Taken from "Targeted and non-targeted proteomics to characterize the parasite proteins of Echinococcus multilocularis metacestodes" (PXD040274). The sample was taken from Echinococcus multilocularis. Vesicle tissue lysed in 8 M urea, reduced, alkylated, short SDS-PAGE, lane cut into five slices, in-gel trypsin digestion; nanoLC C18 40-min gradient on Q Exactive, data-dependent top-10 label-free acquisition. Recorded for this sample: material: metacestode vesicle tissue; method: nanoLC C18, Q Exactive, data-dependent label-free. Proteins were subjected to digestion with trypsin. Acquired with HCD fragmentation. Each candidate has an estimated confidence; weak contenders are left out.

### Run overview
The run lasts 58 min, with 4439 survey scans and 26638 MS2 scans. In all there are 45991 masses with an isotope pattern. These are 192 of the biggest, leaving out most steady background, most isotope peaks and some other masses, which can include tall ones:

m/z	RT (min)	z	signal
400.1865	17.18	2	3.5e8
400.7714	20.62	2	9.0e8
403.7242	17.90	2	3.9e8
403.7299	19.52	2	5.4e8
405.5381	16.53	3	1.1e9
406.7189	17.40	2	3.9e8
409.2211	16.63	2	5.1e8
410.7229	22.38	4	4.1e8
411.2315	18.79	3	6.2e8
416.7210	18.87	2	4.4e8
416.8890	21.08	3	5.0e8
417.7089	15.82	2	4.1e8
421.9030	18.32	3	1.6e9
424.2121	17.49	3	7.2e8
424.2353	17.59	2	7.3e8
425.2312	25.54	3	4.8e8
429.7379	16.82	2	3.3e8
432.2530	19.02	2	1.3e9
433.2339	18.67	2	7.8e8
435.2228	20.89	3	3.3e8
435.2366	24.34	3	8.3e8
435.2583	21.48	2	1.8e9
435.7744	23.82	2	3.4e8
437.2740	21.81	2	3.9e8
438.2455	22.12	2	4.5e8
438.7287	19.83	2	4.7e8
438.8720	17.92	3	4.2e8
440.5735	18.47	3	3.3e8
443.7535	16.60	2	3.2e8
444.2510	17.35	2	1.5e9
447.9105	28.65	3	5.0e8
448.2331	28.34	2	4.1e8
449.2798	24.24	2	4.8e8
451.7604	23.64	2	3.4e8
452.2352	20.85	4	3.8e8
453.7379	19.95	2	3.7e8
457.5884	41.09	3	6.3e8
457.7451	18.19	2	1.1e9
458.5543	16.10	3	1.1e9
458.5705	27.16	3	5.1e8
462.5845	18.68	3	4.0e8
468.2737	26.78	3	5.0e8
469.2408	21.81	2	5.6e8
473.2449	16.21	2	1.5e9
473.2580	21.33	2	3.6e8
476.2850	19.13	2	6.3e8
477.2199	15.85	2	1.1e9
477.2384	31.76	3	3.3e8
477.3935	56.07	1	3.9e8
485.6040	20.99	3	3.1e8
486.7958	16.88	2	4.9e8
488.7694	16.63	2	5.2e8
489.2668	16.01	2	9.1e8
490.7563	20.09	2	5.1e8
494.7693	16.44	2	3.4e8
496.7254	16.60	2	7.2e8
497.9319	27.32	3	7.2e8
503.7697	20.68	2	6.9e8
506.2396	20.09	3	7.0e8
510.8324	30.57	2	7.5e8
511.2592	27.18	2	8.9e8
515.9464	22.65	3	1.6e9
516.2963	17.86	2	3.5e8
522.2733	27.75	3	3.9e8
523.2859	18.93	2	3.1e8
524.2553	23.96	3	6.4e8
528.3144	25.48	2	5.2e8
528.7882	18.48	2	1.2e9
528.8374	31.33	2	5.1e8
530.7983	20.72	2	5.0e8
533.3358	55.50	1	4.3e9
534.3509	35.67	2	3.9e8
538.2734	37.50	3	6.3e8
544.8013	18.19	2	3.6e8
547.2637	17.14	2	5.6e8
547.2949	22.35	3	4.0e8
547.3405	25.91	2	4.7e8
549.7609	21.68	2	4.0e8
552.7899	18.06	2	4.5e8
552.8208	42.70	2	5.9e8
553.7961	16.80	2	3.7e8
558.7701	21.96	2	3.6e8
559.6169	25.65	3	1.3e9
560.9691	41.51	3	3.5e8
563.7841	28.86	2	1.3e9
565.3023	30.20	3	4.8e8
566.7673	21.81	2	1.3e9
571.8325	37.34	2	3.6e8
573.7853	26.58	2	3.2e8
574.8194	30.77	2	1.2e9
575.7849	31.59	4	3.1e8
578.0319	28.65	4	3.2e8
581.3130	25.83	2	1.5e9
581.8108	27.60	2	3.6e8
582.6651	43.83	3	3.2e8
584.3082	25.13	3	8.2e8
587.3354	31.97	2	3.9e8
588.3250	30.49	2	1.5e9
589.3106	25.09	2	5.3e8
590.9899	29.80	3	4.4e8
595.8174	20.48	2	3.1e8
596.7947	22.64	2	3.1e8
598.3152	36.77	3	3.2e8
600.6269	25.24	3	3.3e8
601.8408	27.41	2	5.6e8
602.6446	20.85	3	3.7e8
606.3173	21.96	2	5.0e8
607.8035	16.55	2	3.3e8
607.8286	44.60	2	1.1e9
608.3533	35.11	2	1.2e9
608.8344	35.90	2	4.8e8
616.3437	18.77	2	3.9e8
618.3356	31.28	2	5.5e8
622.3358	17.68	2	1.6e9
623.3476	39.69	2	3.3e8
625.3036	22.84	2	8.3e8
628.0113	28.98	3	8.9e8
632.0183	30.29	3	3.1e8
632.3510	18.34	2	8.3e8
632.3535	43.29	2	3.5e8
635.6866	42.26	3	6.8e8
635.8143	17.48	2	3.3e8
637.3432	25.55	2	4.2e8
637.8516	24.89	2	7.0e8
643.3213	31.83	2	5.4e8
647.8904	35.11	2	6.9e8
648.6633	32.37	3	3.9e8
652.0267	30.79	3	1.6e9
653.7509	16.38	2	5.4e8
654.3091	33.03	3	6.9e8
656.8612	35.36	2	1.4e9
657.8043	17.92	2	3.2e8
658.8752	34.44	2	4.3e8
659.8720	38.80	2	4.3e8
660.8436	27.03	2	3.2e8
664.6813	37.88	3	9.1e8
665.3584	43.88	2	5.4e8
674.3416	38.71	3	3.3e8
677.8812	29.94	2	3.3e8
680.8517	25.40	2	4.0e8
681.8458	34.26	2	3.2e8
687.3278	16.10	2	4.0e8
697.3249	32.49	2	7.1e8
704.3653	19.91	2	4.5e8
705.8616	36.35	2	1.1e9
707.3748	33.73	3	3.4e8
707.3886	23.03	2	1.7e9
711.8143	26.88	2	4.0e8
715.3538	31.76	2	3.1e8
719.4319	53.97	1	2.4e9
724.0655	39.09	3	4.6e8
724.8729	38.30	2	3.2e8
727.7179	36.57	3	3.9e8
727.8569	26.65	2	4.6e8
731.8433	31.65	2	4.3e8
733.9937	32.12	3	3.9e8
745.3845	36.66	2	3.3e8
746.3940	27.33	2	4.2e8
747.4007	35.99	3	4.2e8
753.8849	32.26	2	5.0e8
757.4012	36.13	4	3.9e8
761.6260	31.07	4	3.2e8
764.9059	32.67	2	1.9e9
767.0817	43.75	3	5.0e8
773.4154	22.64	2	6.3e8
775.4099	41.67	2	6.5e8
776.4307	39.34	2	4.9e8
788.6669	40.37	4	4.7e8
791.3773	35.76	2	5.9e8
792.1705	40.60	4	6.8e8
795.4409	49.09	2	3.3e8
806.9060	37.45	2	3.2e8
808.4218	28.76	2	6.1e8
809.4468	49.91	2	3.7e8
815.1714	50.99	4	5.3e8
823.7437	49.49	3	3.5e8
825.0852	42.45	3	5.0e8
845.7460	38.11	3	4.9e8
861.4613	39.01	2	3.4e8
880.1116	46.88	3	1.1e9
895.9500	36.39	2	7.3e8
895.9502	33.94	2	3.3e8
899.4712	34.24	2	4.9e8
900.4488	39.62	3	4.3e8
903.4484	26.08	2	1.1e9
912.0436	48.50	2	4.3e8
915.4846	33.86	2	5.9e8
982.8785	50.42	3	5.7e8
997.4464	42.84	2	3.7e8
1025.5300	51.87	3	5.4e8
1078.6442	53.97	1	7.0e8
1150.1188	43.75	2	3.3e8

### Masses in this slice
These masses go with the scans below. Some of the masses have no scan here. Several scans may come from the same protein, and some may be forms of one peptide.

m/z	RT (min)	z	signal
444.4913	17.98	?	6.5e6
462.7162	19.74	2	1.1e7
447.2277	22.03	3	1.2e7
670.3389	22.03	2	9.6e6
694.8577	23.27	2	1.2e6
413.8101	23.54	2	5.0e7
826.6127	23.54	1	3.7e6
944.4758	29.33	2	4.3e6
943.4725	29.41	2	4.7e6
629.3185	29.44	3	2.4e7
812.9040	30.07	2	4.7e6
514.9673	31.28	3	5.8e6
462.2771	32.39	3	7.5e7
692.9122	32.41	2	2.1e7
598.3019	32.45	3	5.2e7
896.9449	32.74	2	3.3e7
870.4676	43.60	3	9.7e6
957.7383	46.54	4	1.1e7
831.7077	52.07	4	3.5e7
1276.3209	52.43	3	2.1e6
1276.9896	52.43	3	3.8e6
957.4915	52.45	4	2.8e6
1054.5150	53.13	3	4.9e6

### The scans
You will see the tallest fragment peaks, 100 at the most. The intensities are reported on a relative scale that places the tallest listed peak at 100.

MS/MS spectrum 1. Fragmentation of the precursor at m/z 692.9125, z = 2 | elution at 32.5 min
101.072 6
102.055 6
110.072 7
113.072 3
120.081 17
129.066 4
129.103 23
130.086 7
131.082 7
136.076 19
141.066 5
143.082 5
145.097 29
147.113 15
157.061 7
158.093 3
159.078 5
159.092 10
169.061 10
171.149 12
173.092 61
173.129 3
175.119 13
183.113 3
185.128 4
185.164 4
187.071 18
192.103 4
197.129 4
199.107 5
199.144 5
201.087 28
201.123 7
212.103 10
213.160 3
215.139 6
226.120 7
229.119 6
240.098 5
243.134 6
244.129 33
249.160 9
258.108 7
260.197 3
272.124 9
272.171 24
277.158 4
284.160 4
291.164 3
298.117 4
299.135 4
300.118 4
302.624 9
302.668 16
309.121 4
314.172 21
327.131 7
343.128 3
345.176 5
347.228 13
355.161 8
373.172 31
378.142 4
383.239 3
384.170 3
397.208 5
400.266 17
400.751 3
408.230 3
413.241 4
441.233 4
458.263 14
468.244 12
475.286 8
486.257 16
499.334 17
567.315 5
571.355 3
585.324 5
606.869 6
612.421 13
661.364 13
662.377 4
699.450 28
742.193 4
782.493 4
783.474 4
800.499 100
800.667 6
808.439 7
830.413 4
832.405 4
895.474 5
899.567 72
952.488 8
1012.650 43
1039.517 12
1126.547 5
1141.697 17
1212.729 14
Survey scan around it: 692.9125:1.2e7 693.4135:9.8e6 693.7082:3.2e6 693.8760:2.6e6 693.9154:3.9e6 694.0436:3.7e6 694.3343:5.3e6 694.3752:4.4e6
Best hit: TAAELVTSLVKPR - 99%
Protein: 6-phosphogluconate dehydrogenase, decarboxylating (EmuJ_000846400, A0A068Y8L0)
Identified fragments: 102.06 (E immonium) | 143.08 (AA internal) | 145.10 (a2) | 158.09 (y1-NH3) | 173.09 (b2) | 173.13 (VT-CO internal) | 175.12 (y1) | 183.11 (VT-H2O internal) | 185.16 (LV-CO internal) | 201.09 (AE internal) | 201.12 (VT internal) | 213.16 (LV internal) | 215.14 (EL-CO internal) | 226.12 (b3-H2O) | 243.13 (EL internal) | 244.13 (b3) | 272.12 (AAE internal) | 272.17 (y2) | 314.17 (AEL internal) | 345.18 (a4) | 355.16 (b4-H2O) | 373.17 (b4) | 383.24 (y3-NH3) | 400.27 (y3) | 400.75 (y7²⁺) | 413.24 (AELV internal) | 458.26 (a5) | 468.24 (b5-H2O) | 486.26 (b5) | 499.33 (y4) | 567.32 (b6-H2O) | 571.36 (y10²⁺) | 585.32 (b6) | 606.87 (y11²⁺) | 612.42 (y5) | 699.45 (y6) | 782.49 (y7-H2O) | 783.47 (y7-NH3) | 800.50 (y7) | 899.57 (y8) | 1012.65 (y9) | 1141.70 (y10) | 1212.73 (y11)

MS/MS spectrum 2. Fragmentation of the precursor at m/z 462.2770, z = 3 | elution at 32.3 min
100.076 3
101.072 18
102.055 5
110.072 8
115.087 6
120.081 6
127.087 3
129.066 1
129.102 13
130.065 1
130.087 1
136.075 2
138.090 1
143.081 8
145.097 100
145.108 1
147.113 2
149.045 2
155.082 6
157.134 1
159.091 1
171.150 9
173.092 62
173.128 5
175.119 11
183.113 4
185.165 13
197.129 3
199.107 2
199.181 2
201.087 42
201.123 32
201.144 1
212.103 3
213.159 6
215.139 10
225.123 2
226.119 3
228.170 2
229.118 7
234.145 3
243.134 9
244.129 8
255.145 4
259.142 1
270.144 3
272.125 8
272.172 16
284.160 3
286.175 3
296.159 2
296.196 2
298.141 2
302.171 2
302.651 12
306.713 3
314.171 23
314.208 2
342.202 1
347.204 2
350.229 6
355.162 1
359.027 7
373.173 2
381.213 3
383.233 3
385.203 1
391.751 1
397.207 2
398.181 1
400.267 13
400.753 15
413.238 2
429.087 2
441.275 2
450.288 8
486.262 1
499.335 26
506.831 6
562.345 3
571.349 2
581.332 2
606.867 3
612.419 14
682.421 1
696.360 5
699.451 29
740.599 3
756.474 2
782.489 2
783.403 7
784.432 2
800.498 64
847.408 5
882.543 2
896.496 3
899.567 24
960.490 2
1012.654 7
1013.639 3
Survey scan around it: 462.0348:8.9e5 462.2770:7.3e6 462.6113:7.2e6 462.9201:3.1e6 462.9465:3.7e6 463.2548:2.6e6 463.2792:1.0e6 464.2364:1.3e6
The same neutral mass as scan 1, at another charge and at about the same time. The peaks in common include that scan's y5, y6, y7, y7²⁺, y8, y9, y10²⁺ and y11²⁺.
Best hit: TAAELVTSLVKPR - 99%
Protein: 6-phosphogluconate dehydrogenase, decarboxylating (EmuJ_000846400, A0A068Y8L0)
Identified fragments: 102.06 (E immonium) | 115.09 (AA-CO internal) | 143.08 (AA internal) | 145.10 (a2) | 155.08 (b2-H2O) | 173.09 (b2) | 173.13 (VT-CO internal) | 175.12 (y1) | 183.11 (VT-H2O internal) | 185.17 (LV-CO internal) | 201.09 (AE internal) | 201.12 (VT internal) | 213.16 (LV internal) | 215.14 (EL-CO internal) | 225.12 (EL-H2O internal) | 226.12 (b3-H2O) | 228.17 (VK internal) | 243.13 (EL internal) | 244.13 (b3) | 255.15 (y2-NH3) | 272.13 (AAE internal) | 272.17 (y2) | 284.16 (TSL-H2O internal) | 296.16 (AEL-H2O internal) | 296.20 (LVT-H2O internal) | 302.17 (TSL internal) | 306.71 (y5²⁺) | 314.17 (AEL internal) | 314.21 (LVT internal) | 342.20 (ELV internal) | 350.23 (y6²⁺) | 355.16 (b4-H2O) | 373.17 (b4) | 391.75 (y7-H2O²⁺) | 400.27 (y3) | 400.75 (y7²⁺) | 413.24 (AELV internal) | 450.29 (y8²⁺) | 499.34 (y4) | 506.83 (y9²⁺) | 562.35 (y10-H2O²⁺) | 571.35 (y10²⁺) | 606.87 (y11²⁺) | 612.42 (y5) | 682.42 (y6-NH3) | 699.45 (y6) | 782.49 (y7-H2O) | 800.50 (y7) | 882.54 (y8-NH3) | 899.57 (y8) | 1012.65 (y9)

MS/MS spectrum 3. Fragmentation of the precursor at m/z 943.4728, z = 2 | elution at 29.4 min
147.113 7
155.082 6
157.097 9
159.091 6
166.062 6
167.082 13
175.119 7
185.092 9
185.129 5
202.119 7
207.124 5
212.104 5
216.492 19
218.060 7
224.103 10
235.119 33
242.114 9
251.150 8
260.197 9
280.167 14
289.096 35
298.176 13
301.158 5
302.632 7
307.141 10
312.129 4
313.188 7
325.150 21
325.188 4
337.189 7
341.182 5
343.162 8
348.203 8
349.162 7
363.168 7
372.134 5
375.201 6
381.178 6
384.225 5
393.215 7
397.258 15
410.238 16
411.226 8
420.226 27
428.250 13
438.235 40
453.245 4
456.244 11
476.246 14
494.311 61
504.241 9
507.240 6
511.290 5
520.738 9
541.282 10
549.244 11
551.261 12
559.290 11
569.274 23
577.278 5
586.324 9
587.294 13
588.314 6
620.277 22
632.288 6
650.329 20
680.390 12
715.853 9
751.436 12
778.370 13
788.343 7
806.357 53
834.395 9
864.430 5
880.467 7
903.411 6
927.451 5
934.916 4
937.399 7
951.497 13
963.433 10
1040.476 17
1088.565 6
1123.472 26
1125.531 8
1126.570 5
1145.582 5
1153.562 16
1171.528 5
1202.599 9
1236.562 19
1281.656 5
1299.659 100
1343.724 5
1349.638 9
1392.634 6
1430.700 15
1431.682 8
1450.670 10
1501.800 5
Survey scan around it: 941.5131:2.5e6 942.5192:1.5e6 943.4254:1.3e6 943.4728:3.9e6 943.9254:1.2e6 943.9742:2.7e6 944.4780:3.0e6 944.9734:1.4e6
Best hit: TGPSLMPGGHAEAWPHIK - 99%
Protein: 6-phosphogluconate dehydrogenase, decarboxylating (EmuJ_000846400, A0A068Y8L0)
Identified fragments: 147.11 (y1) | 159.09 (W immonium) | 212.10 (PGG internal) | 224.10 (GPS-H2O internal) | 242.11 (GPS internal) | 260.20 (y2) | 280.17 (PSL-H2O internal) | 298.18 (PSL internal) | 325.15 (b4-H2O) | 343.16 (b4) | 348.20 (PHI internal) | 349.16 (PGGH internal) | 397.26 (y3) | 428.25 (a5) | 438.24 (b5-H2O) | 456.24 (b5) | 494.31 (y4) | 549.24 (PGGHAE internal) | 559.29 (a6) | 569.27 (b6-H2O) | 587.29 (b6) | 650.33 (y12²⁺) | 680.39 (y5) | 715.85 (y13²⁺) | 751.44 (y6) | 864.43 (y16²⁺) | 880.47 (y7) | 951.50 (y8) | 1088.57 (y9) | 1145.58 (y10) | 1202.60 (y11) | 1281.66 (y12-H2O) | 1299.66 (y12) | 1392.63 (b14) | 1430.70 (y13)
Likely also present: C(cam)GAFTLIC(cam)ESKDEAER (2+, m/z 943.42): 175.12 (y1) | 218.06 (b2) | 289.10 (b3) | 375.20 (y3) | 504.24 (y4) | 834.40 (y7) | 963.43 (y8) | 1123.47 (y9) | 1349.64 (y11)

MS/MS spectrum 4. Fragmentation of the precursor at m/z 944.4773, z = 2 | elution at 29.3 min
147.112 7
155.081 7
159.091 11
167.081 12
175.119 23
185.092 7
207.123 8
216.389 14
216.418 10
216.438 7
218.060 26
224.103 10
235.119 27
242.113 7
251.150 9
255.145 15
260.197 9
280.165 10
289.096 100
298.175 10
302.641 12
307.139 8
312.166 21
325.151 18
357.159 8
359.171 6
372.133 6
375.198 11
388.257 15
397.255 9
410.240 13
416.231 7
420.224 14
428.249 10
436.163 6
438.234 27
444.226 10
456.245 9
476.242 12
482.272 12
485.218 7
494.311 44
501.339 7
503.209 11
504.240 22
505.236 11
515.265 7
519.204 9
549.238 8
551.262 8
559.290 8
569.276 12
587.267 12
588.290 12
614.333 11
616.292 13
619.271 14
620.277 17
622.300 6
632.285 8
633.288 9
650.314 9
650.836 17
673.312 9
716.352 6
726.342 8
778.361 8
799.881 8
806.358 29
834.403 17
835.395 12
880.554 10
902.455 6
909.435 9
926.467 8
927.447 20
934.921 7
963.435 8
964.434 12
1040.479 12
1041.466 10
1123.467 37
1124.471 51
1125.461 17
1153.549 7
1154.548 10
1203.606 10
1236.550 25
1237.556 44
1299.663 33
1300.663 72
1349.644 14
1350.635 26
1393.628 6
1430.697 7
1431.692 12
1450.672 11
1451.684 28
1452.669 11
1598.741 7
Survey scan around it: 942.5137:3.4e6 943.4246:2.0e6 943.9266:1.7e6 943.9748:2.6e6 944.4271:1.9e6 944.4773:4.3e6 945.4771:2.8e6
Best hit: TGPSLMPGGHAEAWPHIK via the M+2 peak - 90%
Protein: 6-phosphogluconate dehydrogenase, decarboxylating (EmuJ_000846400, A0A068Y8L0)
Identified fragments: 147.11 (y1) | 159.09 (W immonium) | 260.20 (y2) | 325.15 (b4-H2O) | 397.26 (y3) | 428.25 (a5) | 438.23 (b5-H2O) | 456.25 (b5) | 494.31 (y4) | 569.28 (b6-H2O) | 1299.66 (y12) | 1300.66 (y12 13C) | 1430.70 (y13) | 1431.69 (y13 13C)

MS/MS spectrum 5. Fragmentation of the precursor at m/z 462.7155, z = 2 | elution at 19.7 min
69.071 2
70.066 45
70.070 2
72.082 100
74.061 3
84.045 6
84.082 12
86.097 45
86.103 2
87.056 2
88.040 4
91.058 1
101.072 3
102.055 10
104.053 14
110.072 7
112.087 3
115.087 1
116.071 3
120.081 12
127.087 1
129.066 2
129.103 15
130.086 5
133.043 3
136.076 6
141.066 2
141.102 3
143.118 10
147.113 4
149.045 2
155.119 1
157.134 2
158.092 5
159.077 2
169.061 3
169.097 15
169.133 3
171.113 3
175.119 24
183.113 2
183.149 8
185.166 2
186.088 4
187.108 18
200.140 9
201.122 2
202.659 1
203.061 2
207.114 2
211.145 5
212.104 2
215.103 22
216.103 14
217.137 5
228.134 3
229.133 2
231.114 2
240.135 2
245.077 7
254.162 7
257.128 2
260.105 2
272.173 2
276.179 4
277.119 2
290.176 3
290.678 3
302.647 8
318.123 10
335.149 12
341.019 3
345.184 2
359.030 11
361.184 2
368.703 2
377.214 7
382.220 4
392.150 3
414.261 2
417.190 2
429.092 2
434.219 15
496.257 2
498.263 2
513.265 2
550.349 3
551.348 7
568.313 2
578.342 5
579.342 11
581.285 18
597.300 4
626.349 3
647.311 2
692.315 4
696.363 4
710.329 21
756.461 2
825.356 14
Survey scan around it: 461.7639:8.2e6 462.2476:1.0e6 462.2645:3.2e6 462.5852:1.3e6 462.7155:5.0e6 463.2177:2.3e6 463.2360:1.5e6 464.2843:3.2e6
Best hit: VDEFVC(cam)R - 99%
Protein: 6-phosphogluconate dehydrogenase, decarboxylating (EmuJ_000846400, A0A068Y8L0)
Identified fragments: 72.08 (V immonium) | 84.05 (E-H2O immonium) | 88.04 (D immonium) | 102.06 (E immonium) | 112.09 (R-NH3 immonium) | 120.08 (F immonium) | 133.04 (C(cam) immonium) | 158.09 (y1-NH3) | 175.12 (y1) | 187.11 (a2) | 215.10 (b2) | 318.12 (y2-NH3) | 335.15 (y2) | 417.19 (y3-NH3) | 434.22 (y3) | 581.29 (y4) | 692.32 (y5-H2O) | 710.33 (y5) | 825.36 (y6)
Likely also present: KPTGELLGQTADR (3+, m/z 462.58): 361.18 (y3) | 513.27 (b5) | 626.35 (b6) | 647.31 (y6)

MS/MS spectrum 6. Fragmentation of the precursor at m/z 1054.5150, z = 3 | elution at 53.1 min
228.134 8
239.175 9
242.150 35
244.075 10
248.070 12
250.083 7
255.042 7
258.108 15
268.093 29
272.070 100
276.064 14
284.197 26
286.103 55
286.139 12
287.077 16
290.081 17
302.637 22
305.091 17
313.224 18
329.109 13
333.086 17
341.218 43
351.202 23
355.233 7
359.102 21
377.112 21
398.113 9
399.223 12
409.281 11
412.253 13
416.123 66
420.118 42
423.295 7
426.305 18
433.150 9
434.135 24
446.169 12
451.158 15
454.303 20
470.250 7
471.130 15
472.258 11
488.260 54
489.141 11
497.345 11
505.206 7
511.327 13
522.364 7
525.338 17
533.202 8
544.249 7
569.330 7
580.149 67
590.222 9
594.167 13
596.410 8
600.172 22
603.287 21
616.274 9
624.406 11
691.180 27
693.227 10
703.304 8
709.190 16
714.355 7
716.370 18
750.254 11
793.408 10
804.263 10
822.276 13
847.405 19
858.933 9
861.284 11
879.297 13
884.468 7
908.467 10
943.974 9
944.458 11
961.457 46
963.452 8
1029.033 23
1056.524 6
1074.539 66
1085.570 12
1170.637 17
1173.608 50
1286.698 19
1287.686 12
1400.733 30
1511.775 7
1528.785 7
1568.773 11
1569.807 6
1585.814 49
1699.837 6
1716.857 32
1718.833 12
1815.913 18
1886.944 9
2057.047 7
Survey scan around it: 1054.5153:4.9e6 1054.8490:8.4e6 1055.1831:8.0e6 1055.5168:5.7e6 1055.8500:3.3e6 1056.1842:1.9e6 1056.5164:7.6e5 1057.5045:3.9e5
Best hit: (ac)-SC(cam)SGC(cam)DIGLIGLAVMGQNLVLNMLDHGFK - 99%
Protein: 6-phosphogluconate dehydrogenase, decarboxylating (EmuJ_000846400, A0A068Y8L0)
Identified fragments: 228.13 (NL internal) | 242.15 (GLA internal) | 248.07 (C(cam)S internal) | 272.07 (b2-H2O) | 276.06 (C(cam)D internal) | 284.20 (IGL internal) | 286.14 (DIG internal) | 290.08 (b2) | 305.09 (C(cam)SG internal) | 333.09 (GC(cam)D internal) | 341.22 (GLIG internal) | 351.20 (y3) | 355.23 (IGLA internal) | 359.10 (b3-H2O) | 377.11 (b3) | 399.22 (DIGL internal) | 416.12 (b4-H2O) | 420.12 (SGC(cam)D internal) | 434.14 (b4) | 446.17 (GC(cam)DI internal) | 470.25 (y4-H2O) | 472.26 (LNML internal) | 488.26 (y4) | 594.17 (b5) | 603.29 (y5) | 691.18 (b6-H2O) | 709.19 (b6) | 716.37 (y6) | 793.41 (y14²⁺) | 804.26 (b7-H2O) | 822.28 (b7) | 847.41 (y7) | 858.93 (y15²⁺) | 861.28 (b8-H2O) | 879.30 (b8) | 908.47 (y16²⁺) | 943.97 (y17²⁺) | 961.46 (y8) | 1029.03 (y19²⁺) | 1056.52 (y9-H2O) | 1074.54 (y9) | 1085.57 (y20²⁺) | 1170.64 (y22²⁺) | 1173.61 (y10) | 1286.70 (y11) | 1400.73 (y12) | 1511.78 (y13-NH3) | 1528.79 (y13) | 1568.77 (y14-NH3) | 1585.81 (y14) | 1699.84 (y15-NH3) | 1716.86 (y15) | 1815.91 (y16) | 1886.94 (y17) | 2057.05 (y19)

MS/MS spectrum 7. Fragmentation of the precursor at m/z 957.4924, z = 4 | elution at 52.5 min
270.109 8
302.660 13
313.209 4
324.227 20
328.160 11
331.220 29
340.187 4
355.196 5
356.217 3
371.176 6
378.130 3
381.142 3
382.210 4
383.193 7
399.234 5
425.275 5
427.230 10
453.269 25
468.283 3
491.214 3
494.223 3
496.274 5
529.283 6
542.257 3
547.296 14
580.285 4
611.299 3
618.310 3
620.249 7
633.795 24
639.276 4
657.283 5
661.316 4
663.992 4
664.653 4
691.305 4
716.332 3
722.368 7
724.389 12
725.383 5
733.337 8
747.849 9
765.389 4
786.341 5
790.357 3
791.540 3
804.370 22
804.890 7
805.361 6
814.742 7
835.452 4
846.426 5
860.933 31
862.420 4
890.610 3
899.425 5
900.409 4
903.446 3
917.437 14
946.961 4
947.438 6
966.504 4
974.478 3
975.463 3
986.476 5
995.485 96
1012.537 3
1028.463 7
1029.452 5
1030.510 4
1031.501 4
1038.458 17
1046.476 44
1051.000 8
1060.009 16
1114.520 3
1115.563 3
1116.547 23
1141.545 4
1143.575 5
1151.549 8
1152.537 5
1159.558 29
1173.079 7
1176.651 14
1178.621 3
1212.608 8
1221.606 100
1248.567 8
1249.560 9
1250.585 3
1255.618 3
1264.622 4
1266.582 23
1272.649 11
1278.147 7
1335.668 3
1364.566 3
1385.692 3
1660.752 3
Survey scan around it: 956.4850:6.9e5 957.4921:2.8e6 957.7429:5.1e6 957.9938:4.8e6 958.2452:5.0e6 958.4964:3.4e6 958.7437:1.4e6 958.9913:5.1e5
Best hit: AGQAVDDFIEILIPLLEPGDIIIDGGNSAFADTDRR - 99%
Protein: 6-phosphogluconate dehydrogenase, decarboxylating (EmuJ_000846400, A0A068Y8L0)
Identified fragments: 270.11 (PGD internal) | 313.21 (y2-H2O) | 324.23 (LIP internal) | 328.16 (b4) | 331.22 (y2) | 340.19 (LEP internal) | 356.22 (IEI internal) | 378.13 (DDF internal) | 383.19 (PGDI internal) | 399.23 (a5) | 427.23 (b5) | 453.27 (PLLE internal) | 491.21 (DDFI internal) | 496.27 (PGDII internal) | 529.28 (y4-H2O) | 542.26 (b6) | 547.30 (y4) | 633.80 (y12²⁺) | 639.28 (b7-H2O) | 657.28 (b7) | 663.99 (y19³⁺) | 691.31 (y13²⁺) | 716.33 (y6-NH3) | 747.85 (y14²⁺) | 786.34 (b8-H2O) | 814.74 (y23³⁺) | 860.93 (y16²⁺) | 862.42 (y7-H2O) | 899.43 (b9-H2O) | 900.41 (b9-NH3) | 917.44 (b9) | 946.96 (y18²⁺) | 986.48 (y19-H2O²⁺) | 995.49 (y19²⁺) | 1028.46 (b10-H2O) | 1029.45 (b10-NH3) | 1046.48 (b10) | 1051.00 (y20-H2O²⁺) | 1060.01 (y20²⁺) | 1116.55 (y21²⁺) | 1141.55 (b11-H2O) | 1152.54 (y10) | 1159.56 (b11) | 1173.08 (y22²⁺) | 1212.61 (y23-H2O²⁺) | 1221.61 (y23²⁺) | 1248.57 (y12-H2O) | 1249.56 (y12-NH3) | 1255.62 (b12-NH3) | 1266.58 (y12) | 1272.65 (b12) | 1278.15 (y24²⁺) | 1364.57 (y13-NH3)

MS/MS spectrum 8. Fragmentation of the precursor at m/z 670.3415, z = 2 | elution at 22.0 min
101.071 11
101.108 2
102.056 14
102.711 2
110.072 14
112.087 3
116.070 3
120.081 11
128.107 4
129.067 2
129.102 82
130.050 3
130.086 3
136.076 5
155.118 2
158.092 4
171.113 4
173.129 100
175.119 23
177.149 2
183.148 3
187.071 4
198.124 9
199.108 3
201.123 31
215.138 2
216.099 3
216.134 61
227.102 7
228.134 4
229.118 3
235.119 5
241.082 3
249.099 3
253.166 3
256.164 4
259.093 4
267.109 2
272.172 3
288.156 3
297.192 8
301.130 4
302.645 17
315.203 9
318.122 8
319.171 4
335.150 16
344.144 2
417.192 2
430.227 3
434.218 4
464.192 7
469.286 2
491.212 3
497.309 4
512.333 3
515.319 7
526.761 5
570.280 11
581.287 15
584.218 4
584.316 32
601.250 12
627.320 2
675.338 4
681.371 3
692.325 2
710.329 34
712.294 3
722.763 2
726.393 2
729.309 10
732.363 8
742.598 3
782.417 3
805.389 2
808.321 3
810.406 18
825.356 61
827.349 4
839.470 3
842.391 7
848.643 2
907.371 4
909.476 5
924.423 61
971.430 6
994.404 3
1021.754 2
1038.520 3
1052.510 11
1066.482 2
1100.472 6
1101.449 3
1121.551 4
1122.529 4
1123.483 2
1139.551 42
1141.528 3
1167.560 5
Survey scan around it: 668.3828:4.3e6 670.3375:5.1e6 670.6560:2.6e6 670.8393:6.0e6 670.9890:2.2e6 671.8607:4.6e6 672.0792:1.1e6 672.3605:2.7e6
Relative to scan 5, this peptide measures about 415.25 Da heavier. The peaks in common include that scan's y1, y2, y3, y4, y5 and y6.
Best hit: TVSKVDEFVC(cam)R - 90%
Protein: 6-phosphogluconate dehydrogenase, decarboxylating (EmuJ_000846400, A0A068Y8L0)
Identified fragments: 101.11 (K immonium) | 102.06 (E immonium) | 112.09 (R-NH3 immonium) | 120.08 (F immonium) | 158.09 (y1-NH3) | 173.13 (a2) | 175.12 (y1) | 198.12 (SK-H2O internal) | 201.12 (b2) | 216.13 (SK internal) | 288.16 (b3) | 297.19 (VSK-H2O internal) | 315.20 (VSK internal) | 318.12 (y2-NH3) | 335.15 (y2) | 344.14 (VDE internal) | 417.19 (y3-NH3) | 430.23 (SKVD internal) | 434.22 (y3) | 491.21 (VDEF internal) | 497.31 (b5-H2O) | 515.32 (b5) | 526.76 (y8²⁺) | 570.28 (y9²⁺) | 581.29 (y4) | 692.33 (y5-H2O) | 710.33 (y5) | 825.36 (y6) | 924.42 (y7) | 1121.55 (y9-H2O) | 1122.53 (y9-NH3) | 1139.55 (y9)

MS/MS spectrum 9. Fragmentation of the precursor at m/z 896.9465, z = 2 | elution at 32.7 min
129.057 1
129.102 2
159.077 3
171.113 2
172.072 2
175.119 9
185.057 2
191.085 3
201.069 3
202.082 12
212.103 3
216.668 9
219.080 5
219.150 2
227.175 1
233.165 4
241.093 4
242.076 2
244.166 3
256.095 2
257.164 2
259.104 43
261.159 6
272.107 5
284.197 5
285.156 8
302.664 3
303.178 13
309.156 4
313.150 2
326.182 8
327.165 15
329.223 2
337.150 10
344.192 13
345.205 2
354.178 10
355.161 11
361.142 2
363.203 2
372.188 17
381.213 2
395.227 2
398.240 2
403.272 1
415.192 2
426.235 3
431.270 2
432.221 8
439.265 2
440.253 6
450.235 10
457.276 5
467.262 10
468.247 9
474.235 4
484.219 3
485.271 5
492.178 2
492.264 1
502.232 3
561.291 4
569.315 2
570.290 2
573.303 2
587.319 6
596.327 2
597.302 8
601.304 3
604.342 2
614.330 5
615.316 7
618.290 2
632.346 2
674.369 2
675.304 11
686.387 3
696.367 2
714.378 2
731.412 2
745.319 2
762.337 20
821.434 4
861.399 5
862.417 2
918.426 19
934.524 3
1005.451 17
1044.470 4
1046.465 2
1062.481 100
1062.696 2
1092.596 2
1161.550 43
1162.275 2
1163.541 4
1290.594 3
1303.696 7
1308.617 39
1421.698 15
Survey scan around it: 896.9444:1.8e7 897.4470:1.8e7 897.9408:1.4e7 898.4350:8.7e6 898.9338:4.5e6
Best hit: SNGLLFVGSGVSGGEEGAR - 99%
Protein: 6-phosphogluconate dehydrogenase, decarboxylating (EmuJ_000846400, A0A068Y8L0)
Identified fragments: 171.11 (GL internal) | 172.07 (NG internal) | 175.12 (y1) | 185.06 (b2-NH3) | 202.08 (b2) | 227.18 (LL internal) | 233.17 (LF-CO internal) | 241.09 (b3-H2O) | 242.08 (b3-NH3) | 259.10 (b3) | 261.16 (LF internal) | 284.20 (GLL internal) | 285.16 (NGL internal) | 303.18 (y3) | 344.19 (a4) | 354.18 (b4-H2O) | 355.16 (b4-NH3) | 372.19 (b4) | 398.24 (NGLL internal) | 415.19 (y4-NH3) | 432.22 (y4) | 457.28 (a5) | 467.26 (b5-H2O) | 468.25 (b5-NH3) | 485.27 (b5) | 604.34 (a6) | 614.33 (b6-H2O) | 615.32 (b6-NH3) | 618.29 (y6) | 632.35 (b6) | 675.30 (y7) | 714.38 (b7-NH3) | 731.41 (b7) | 762.34 (y8) | 861.40 (y9) | 918.43 (y10) | 1005.45 (y11) | 1044.47 (y12-H2O) | 1062.48 (y12) | 1161.55 (y13) | 1308.62 (y14) | 1421.70 (y15)

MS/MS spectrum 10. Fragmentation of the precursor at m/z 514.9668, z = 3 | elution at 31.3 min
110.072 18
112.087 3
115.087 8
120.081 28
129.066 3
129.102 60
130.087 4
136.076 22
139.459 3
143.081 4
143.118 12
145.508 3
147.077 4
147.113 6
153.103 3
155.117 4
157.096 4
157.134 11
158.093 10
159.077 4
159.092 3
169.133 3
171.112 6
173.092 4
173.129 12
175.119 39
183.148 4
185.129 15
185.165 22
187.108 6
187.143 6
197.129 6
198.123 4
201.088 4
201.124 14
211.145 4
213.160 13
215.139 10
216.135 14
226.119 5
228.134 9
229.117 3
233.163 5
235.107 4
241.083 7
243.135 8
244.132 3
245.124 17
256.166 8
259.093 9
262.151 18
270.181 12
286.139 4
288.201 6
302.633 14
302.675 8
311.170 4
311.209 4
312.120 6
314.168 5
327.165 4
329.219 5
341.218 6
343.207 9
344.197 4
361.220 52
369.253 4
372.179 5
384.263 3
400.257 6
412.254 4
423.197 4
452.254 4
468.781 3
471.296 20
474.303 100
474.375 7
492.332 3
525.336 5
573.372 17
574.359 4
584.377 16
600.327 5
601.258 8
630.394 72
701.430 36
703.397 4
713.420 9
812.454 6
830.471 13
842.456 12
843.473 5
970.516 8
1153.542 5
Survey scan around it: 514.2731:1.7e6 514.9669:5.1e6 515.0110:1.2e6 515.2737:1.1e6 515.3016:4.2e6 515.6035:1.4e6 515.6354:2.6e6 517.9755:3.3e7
Best hit: KSEPSKVVDALTIR - 30%
Protein: Protein MAK10 homolog (EmuJ_000117400, A0A087VYY2), if the peptide is right
Identified fragments: 112.09 (R-NH3 immonium) | 158.09 (y1-NH3) | 173.09 (b3²⁺) | 175.12 (y1) | 198.12 (b2-H2O) | 216.14 (b2) | 288.20 (y2) | 327.17 (b3-H2O) | 573.37 (y5) | 970.52 (b9)

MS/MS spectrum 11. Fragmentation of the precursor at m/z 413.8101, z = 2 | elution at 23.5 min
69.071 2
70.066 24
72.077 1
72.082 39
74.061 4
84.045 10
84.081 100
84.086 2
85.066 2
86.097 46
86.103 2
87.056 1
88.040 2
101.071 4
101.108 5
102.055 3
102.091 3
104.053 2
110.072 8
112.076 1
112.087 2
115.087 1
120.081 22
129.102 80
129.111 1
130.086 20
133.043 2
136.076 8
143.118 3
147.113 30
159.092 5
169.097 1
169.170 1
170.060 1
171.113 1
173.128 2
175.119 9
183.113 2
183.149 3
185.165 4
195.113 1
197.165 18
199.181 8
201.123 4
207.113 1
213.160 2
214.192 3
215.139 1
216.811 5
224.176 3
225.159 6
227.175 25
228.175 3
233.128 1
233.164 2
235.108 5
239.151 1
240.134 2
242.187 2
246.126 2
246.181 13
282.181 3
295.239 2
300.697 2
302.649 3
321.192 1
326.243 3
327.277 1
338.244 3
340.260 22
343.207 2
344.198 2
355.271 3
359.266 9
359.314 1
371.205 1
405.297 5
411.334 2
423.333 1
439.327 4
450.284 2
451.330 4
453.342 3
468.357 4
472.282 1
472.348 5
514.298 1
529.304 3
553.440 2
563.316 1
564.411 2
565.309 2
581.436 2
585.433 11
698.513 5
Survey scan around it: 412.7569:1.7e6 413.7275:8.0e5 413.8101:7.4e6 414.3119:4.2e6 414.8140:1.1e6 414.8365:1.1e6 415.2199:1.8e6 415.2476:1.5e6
Best hit: KIIILVK - 99%
Protein: 6-phosphogluconate dehydrogenase, decarboxylating (EmuJ_000846400, A0A068Y8L0)
Identified fragments: 72.08 (V immonium) | 84.08 (K-NH3 immonium) | 86.10 (L/I immonium) | 101.11 (a1) | 129.10 (y1-H2O) | 130.09 (y1-NH3) | 147.11 (y1) | 214.19 (a2) | 224.18 (b2-H2O) | 225.16 (b2-NH3) | 242.19 (b2) | 246.18 (y2) | 326.24 (ILV internal) | 327.28 (a3) | 338.24 (b3-NH3) | 340.26 (III internal) | 355.27 (b3) | 359.27 (y3) | 405.30 (precursor-NH3²⁺) | 439.33 (IILV internal) | 451.33 (b4-NH3) | 453.34 (IIIL internal) | 468.36 (b4) | 472.35 (y4) | 553.44 (a5) | 564.41 (b5-NH3) | 581.44 (b5) | 585.43 (y5) | 698.51 (y6)

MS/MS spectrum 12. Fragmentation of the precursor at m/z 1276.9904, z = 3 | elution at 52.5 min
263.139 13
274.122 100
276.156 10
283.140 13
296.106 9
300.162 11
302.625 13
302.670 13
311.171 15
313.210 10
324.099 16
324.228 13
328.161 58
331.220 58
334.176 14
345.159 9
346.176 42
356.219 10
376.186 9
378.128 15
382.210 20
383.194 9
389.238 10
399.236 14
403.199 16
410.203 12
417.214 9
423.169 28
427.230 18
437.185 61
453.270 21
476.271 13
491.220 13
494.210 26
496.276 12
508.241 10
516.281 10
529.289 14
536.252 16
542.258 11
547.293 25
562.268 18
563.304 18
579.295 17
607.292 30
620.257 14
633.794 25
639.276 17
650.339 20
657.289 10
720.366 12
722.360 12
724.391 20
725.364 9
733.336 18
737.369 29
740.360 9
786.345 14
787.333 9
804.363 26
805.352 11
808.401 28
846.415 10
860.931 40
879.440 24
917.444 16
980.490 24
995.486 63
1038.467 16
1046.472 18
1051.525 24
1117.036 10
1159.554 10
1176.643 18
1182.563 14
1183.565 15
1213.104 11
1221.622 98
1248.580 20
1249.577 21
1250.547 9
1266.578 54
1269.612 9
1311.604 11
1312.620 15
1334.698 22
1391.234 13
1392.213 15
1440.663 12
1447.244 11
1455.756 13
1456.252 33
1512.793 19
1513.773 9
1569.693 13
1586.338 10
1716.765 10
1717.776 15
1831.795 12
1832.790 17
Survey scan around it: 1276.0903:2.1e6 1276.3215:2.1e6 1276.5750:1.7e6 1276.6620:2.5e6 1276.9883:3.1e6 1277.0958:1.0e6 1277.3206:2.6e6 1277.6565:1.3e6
Best hit: AGQAVDDFIEILIPLLEPGDIIIDGGNSAFADTDRR via the M+2 peak - 90%
Protein: 6-phosphogluconate dehydrogenase, decarboxylating (EmuJ_000846400, A0A068Y8L0)
Identified fragments: 313.21 (y2-H2O) | 324.23 (LIP internal) | 328.16 (b4) | 331.22 (y2) | 356.22 (IEI internal) | 376.19 (DFI internal) | 378.13 (DDF internal) | 383.19 (PGDI internal) | 399.24 (a5) | 410.20 (b5-NH3) | 427.23 (b5) | 453.27 (PLLE internal) | 496.28 (PGDII internal) | 529.29 (y4-H2O) | 542.26 (b6) | 547.29 (y4) | 633.79 (y12²⁺) | 639.28 (b7-H2O) | 657.29 (b7) | 786.35 (b8-H2O) | 787.33 (b8-NH3) | 804.36 (b8) | 860.93 (y16²⁺) | 917.44 (b9) | 995.49 (y19²⁺) | 1046.47 (b10) | 1159.55 (b11) | 1213.10 (y23-NH3²⁺) | 1221.62 (y23²⁺) | 1248.58 (y12-H2O) | 1249.58 (y12-NH3) | 1266.58 (y12) | 1334.70 (y25²⁺) | 1391.23 (y26²⁺) | 1447.24 (y27-NH3²⁺) | 1455.76 (y27²⁺) | 1456.25 (y27²⁺ 13C)

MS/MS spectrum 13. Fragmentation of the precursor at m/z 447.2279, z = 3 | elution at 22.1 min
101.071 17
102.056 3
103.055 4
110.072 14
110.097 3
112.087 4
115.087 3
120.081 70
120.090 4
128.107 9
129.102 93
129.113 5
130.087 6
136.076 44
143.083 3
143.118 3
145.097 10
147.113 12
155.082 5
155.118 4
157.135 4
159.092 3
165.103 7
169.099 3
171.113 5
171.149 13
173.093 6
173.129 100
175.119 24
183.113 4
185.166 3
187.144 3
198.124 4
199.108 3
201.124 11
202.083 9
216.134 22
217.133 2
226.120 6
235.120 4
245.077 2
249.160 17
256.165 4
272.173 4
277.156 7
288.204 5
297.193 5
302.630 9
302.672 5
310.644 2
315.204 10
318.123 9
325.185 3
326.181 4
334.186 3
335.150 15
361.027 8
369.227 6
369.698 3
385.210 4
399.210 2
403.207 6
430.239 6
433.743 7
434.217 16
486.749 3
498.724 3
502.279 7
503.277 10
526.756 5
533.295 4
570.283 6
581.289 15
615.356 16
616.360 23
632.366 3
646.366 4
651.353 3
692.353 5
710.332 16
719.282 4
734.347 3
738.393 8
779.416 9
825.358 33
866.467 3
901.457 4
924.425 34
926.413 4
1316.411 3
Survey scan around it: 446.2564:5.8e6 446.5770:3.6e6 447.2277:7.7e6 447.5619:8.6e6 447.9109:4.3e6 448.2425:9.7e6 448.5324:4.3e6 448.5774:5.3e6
Same neutral mass as scan 8, at another charge and at about the same time. Recurring here: that scan's y1, y2, y3, y4, y5, y6, y7 and y9²⁺.
Best hit: TVSKVDEFVC(cam)R - 99%
Protein: 6-phosphogluconate dehydrogenase, decarboxylating (EmuJ_000846400, A0A068Y8L0)
Identified fragments: 102.06 (E immonium) | 112.09 (R-NH3 immonium) | 120.08 (F immonium) | 129.11 (R immonium) | 173.13 (a2) | 175.12 (y1) | 183.11 (b2-H2O) | 201.12 (b2) | 249.16 (b5-H2O²⁺) | 297.19 (VSK-H2O internal) | 315.20 (VSK internal) | 318.12 (y2-NH3) | 335.15 (y2) | 434.22 (y3) | 570.28 (y9²⁺) | 581.29 (y4) | 710.33 (y5) | 825.36 (y6) | 924.43 (y7)

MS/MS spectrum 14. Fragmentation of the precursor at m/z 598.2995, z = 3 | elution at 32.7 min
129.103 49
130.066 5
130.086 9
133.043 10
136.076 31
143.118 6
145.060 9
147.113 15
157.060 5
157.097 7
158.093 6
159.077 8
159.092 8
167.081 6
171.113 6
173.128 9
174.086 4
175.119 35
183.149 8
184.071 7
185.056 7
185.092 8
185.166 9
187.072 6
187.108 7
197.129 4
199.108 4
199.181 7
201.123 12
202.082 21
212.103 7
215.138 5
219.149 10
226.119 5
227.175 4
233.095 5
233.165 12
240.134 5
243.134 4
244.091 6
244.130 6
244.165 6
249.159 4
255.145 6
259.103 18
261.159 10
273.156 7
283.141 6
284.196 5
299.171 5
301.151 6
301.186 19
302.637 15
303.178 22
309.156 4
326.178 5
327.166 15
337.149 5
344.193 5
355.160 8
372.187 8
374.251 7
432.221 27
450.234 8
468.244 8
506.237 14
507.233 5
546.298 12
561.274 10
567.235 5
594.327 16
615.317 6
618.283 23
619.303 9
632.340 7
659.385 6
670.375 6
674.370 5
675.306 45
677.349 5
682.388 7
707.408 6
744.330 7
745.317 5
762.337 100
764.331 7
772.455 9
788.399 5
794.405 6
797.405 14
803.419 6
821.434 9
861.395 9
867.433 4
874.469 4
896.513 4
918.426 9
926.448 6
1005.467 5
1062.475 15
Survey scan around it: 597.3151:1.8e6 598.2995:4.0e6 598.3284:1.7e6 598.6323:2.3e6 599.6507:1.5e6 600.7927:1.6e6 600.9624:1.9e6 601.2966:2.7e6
The same neutral mass as scan 9, in a different charge state and at about the same time. Shared peaks include that scan's y4, y6, y7, y8, y9, y10, y11 and y12.
Best hit: SNGLLFVGSGVSGGEEGAR - 99%
Protein: 6-phosphogluconate dehydrogenase, decarboxylating (EmuJ_000846400, A0A068Y8L0)
Identified fragments: 158.09 (y1-NH3) | 174.09 (a2) | 175.12 (y1) | 184.07 (b2-H2O) | 185.06 (b2-NH3) | 202.08 (b2) | 226.12 (VGS-H2O internal) | 244.09 (GGE internal) | 244.13 (VGS internal) | 259.10 (b3) | 284.20 (GLL internal) | 301.15 (VGSG internal) | 303.18 (y3) | 344.19 (a4) | 355.16 (b4-NH3) | 372.19 (b4) | 432.22 (y4) | 468.24 (b5-NH3) | 615.32 (b6-NH3) | 618.28 (y6) | 632.34 (b6) | 675.31 (y7) | 744.33 (y8-H2O) | 745.32 (y8-NH3) | 762.34 (y8) | 861.40 (y9) | 918.43 (y10) | 1005.47 (y11) | 1062.48 (y12)

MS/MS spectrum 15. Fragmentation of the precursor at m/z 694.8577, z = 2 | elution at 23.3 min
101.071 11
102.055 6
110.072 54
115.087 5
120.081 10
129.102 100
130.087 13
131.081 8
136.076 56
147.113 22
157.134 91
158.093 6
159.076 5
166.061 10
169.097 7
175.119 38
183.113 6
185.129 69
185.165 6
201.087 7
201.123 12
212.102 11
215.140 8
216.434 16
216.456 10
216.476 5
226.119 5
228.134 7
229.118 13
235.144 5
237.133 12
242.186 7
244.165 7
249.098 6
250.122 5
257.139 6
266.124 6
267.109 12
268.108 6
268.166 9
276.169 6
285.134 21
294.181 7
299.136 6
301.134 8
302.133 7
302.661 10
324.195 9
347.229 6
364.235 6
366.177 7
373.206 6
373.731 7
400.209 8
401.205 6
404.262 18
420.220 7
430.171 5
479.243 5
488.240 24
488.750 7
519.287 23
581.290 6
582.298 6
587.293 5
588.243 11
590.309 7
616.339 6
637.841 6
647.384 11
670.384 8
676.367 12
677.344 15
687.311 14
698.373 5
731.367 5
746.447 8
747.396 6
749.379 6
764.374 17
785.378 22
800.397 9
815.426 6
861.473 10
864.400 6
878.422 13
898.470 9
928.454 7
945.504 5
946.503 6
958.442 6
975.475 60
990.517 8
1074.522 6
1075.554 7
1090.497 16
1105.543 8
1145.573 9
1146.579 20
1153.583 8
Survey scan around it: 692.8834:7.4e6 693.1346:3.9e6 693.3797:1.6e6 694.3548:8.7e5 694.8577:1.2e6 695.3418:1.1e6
Best hit: AIIDPNSSNESLK via the M+1 peak - 99%
Protein: N alpha acetyltransferase 15 NatA auxiliary (EmuJ_000817600, A0A068Y728)
Identified fragments: 102.06 (E immonium) | 129.10 (y1-H2O) | 130.09 (y1-NH3) | 147.11 (y1) | 157.13 (a2) | 185.13 (b2) | 242.19 (y2-H2O) | 299.14 (PNS internal) | 347.23 (y3) | 488.24 (y9²⁺) | 590.31 (y5) | 677.34 (y6) | 764.37 (y7) | 878.42 (y8) | 958.44 (y9-NH3) | 975.48 (y9) | 1090.50 (y10)

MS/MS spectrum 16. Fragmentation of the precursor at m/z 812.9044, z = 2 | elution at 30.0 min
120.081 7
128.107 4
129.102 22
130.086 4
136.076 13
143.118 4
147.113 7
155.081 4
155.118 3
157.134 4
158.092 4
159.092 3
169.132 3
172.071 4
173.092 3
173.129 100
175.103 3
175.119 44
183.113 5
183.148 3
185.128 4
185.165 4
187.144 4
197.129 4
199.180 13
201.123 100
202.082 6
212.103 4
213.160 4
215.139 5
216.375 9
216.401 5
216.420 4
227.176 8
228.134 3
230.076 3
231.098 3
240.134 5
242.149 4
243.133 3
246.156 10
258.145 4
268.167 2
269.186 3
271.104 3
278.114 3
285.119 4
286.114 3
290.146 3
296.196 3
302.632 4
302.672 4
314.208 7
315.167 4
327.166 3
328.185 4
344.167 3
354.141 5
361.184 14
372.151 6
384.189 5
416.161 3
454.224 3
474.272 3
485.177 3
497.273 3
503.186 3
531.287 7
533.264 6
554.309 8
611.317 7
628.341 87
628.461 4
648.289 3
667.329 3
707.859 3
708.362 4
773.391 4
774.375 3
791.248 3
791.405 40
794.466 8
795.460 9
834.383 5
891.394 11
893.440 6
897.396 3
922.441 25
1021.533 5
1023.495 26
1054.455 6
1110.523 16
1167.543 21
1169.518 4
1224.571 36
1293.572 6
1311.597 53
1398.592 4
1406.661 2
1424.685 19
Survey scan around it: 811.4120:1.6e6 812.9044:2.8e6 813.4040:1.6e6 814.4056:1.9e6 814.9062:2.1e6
Best hit: unidentified
A peptide near this m/z would explain some peaks: ILTENYGWDATDAR (2+, m/z 812.89): 175.12 (y1) | 227.18 (b2) | 246.16 (y2) | 361.18 (y3) | 533.26 (y5) | 891.39 (y8) | 1054.46 (y9) | 1398.59 (y12)

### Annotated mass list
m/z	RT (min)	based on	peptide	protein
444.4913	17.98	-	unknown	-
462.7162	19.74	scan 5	VDEFVC(cam)R	6-phosphogluconate dehydrogenase, decarboxylating (A0A068Y8L0)
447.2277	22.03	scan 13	TVSKVDEFVC(cam)R	6-phosphogluconate dehydrogenase, decarboxylating (A0A068Y8L0)
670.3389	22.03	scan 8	TVSKVDEFVC(cam)R	6-phosphogluconate dehydrogenase, decarboxylating (A0A068Y8L0)
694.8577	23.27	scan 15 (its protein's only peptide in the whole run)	AIIDPNSSNESLK via the M+1 peak	N alpha acetyltransferase 15 NatA auxiliary (A0A068Y728) (rests on one peptide)
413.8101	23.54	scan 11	KIIILVK	6-phosphogluconate dehydrogenase, decarboxylating (A0A068Y8L0)
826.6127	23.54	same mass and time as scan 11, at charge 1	KIIILVK	6-phosphogluconate dehydrogenase, decarboxylating (A0A068Y8L0)
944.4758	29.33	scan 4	TGPSLMPGGHAEAWPHIK via the M+2 peak	6-phosphogluconate dehydrogenase, decarboxylating (A0A068Y8L0)
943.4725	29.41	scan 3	TGPSLMPGGHAEAWPHIK	6-phosphogluconate dehydrogenase, decarboxylating (A0A068Y8L0)
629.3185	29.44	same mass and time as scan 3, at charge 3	TGPSLMPGGHAEAWPHIK	6-phosphogluconate dehydrogenase, decarboxylating (A0A068Y8L0)
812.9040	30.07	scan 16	unknown	-
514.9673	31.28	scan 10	KSEPSKVVDALTIR (only a guess)	Protein MAK10 homolog (A0A087VYY2), if the peptide is right
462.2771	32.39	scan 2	TAAELVTSLVKPR	6-phosphogluconate dehydrogenase, decarboxylating (A0A068Y8L0)
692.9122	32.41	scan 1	TAAELVTSLVKPR	6-phosphogluconate dehydrogenase, decarboxylating (A0A068Y8L0)
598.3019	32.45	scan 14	SNGLLFVGSGVSGGEEGAR	6-phosphogluconate dehydrogenase, decarboxylating (A0A068Y8L0)
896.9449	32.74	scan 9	SNGLLFVGSGVSGGEEGAR	6-phosphogluconate dehydrogenase, decarboxylating (A0A068Y8L0)
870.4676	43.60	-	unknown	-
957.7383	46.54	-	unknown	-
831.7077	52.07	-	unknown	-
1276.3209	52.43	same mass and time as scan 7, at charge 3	AGQAVDDFIEILIPLLEPGDIIIDGGNSAFADTDRR	6-phosphogluconate dehydrogenase, decarboxylating (A0A068Y8L0)
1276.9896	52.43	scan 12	AGQAVDDFIEILIPLLEPGDIIIDGGNSAFADTDRR via the M+2 peak	6-phosphogluconate dehydrogenase, decarboxylating (A0A068Y8L0)
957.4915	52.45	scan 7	AGQAVDDFIEILIPLLEPGDIIIDGGNSAFADTDRR	6-phosphogluconate dehydrogenase, decarboxylating (A0A068Y8L0)
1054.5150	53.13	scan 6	(ac)-SC(cam)SGC(cam)DIGLIGLAVMGQNLVLNMLDHGFK	6-phosphogluconate dehydrogenase, decarboxylating (A0A068Y8L0)

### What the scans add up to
- Scans 1, 2, 3, 4, 5, 6, 7, 8, 9, 11, 12, 13 and 14: 8 peptides of 6-phosphogluconate dehydrogenase, decarboxylating (EmuJ_000846400, A0A068Y8L0). These scans cover residues 2-30, 37-47, 59-114 and 120-156 of its 493 residues.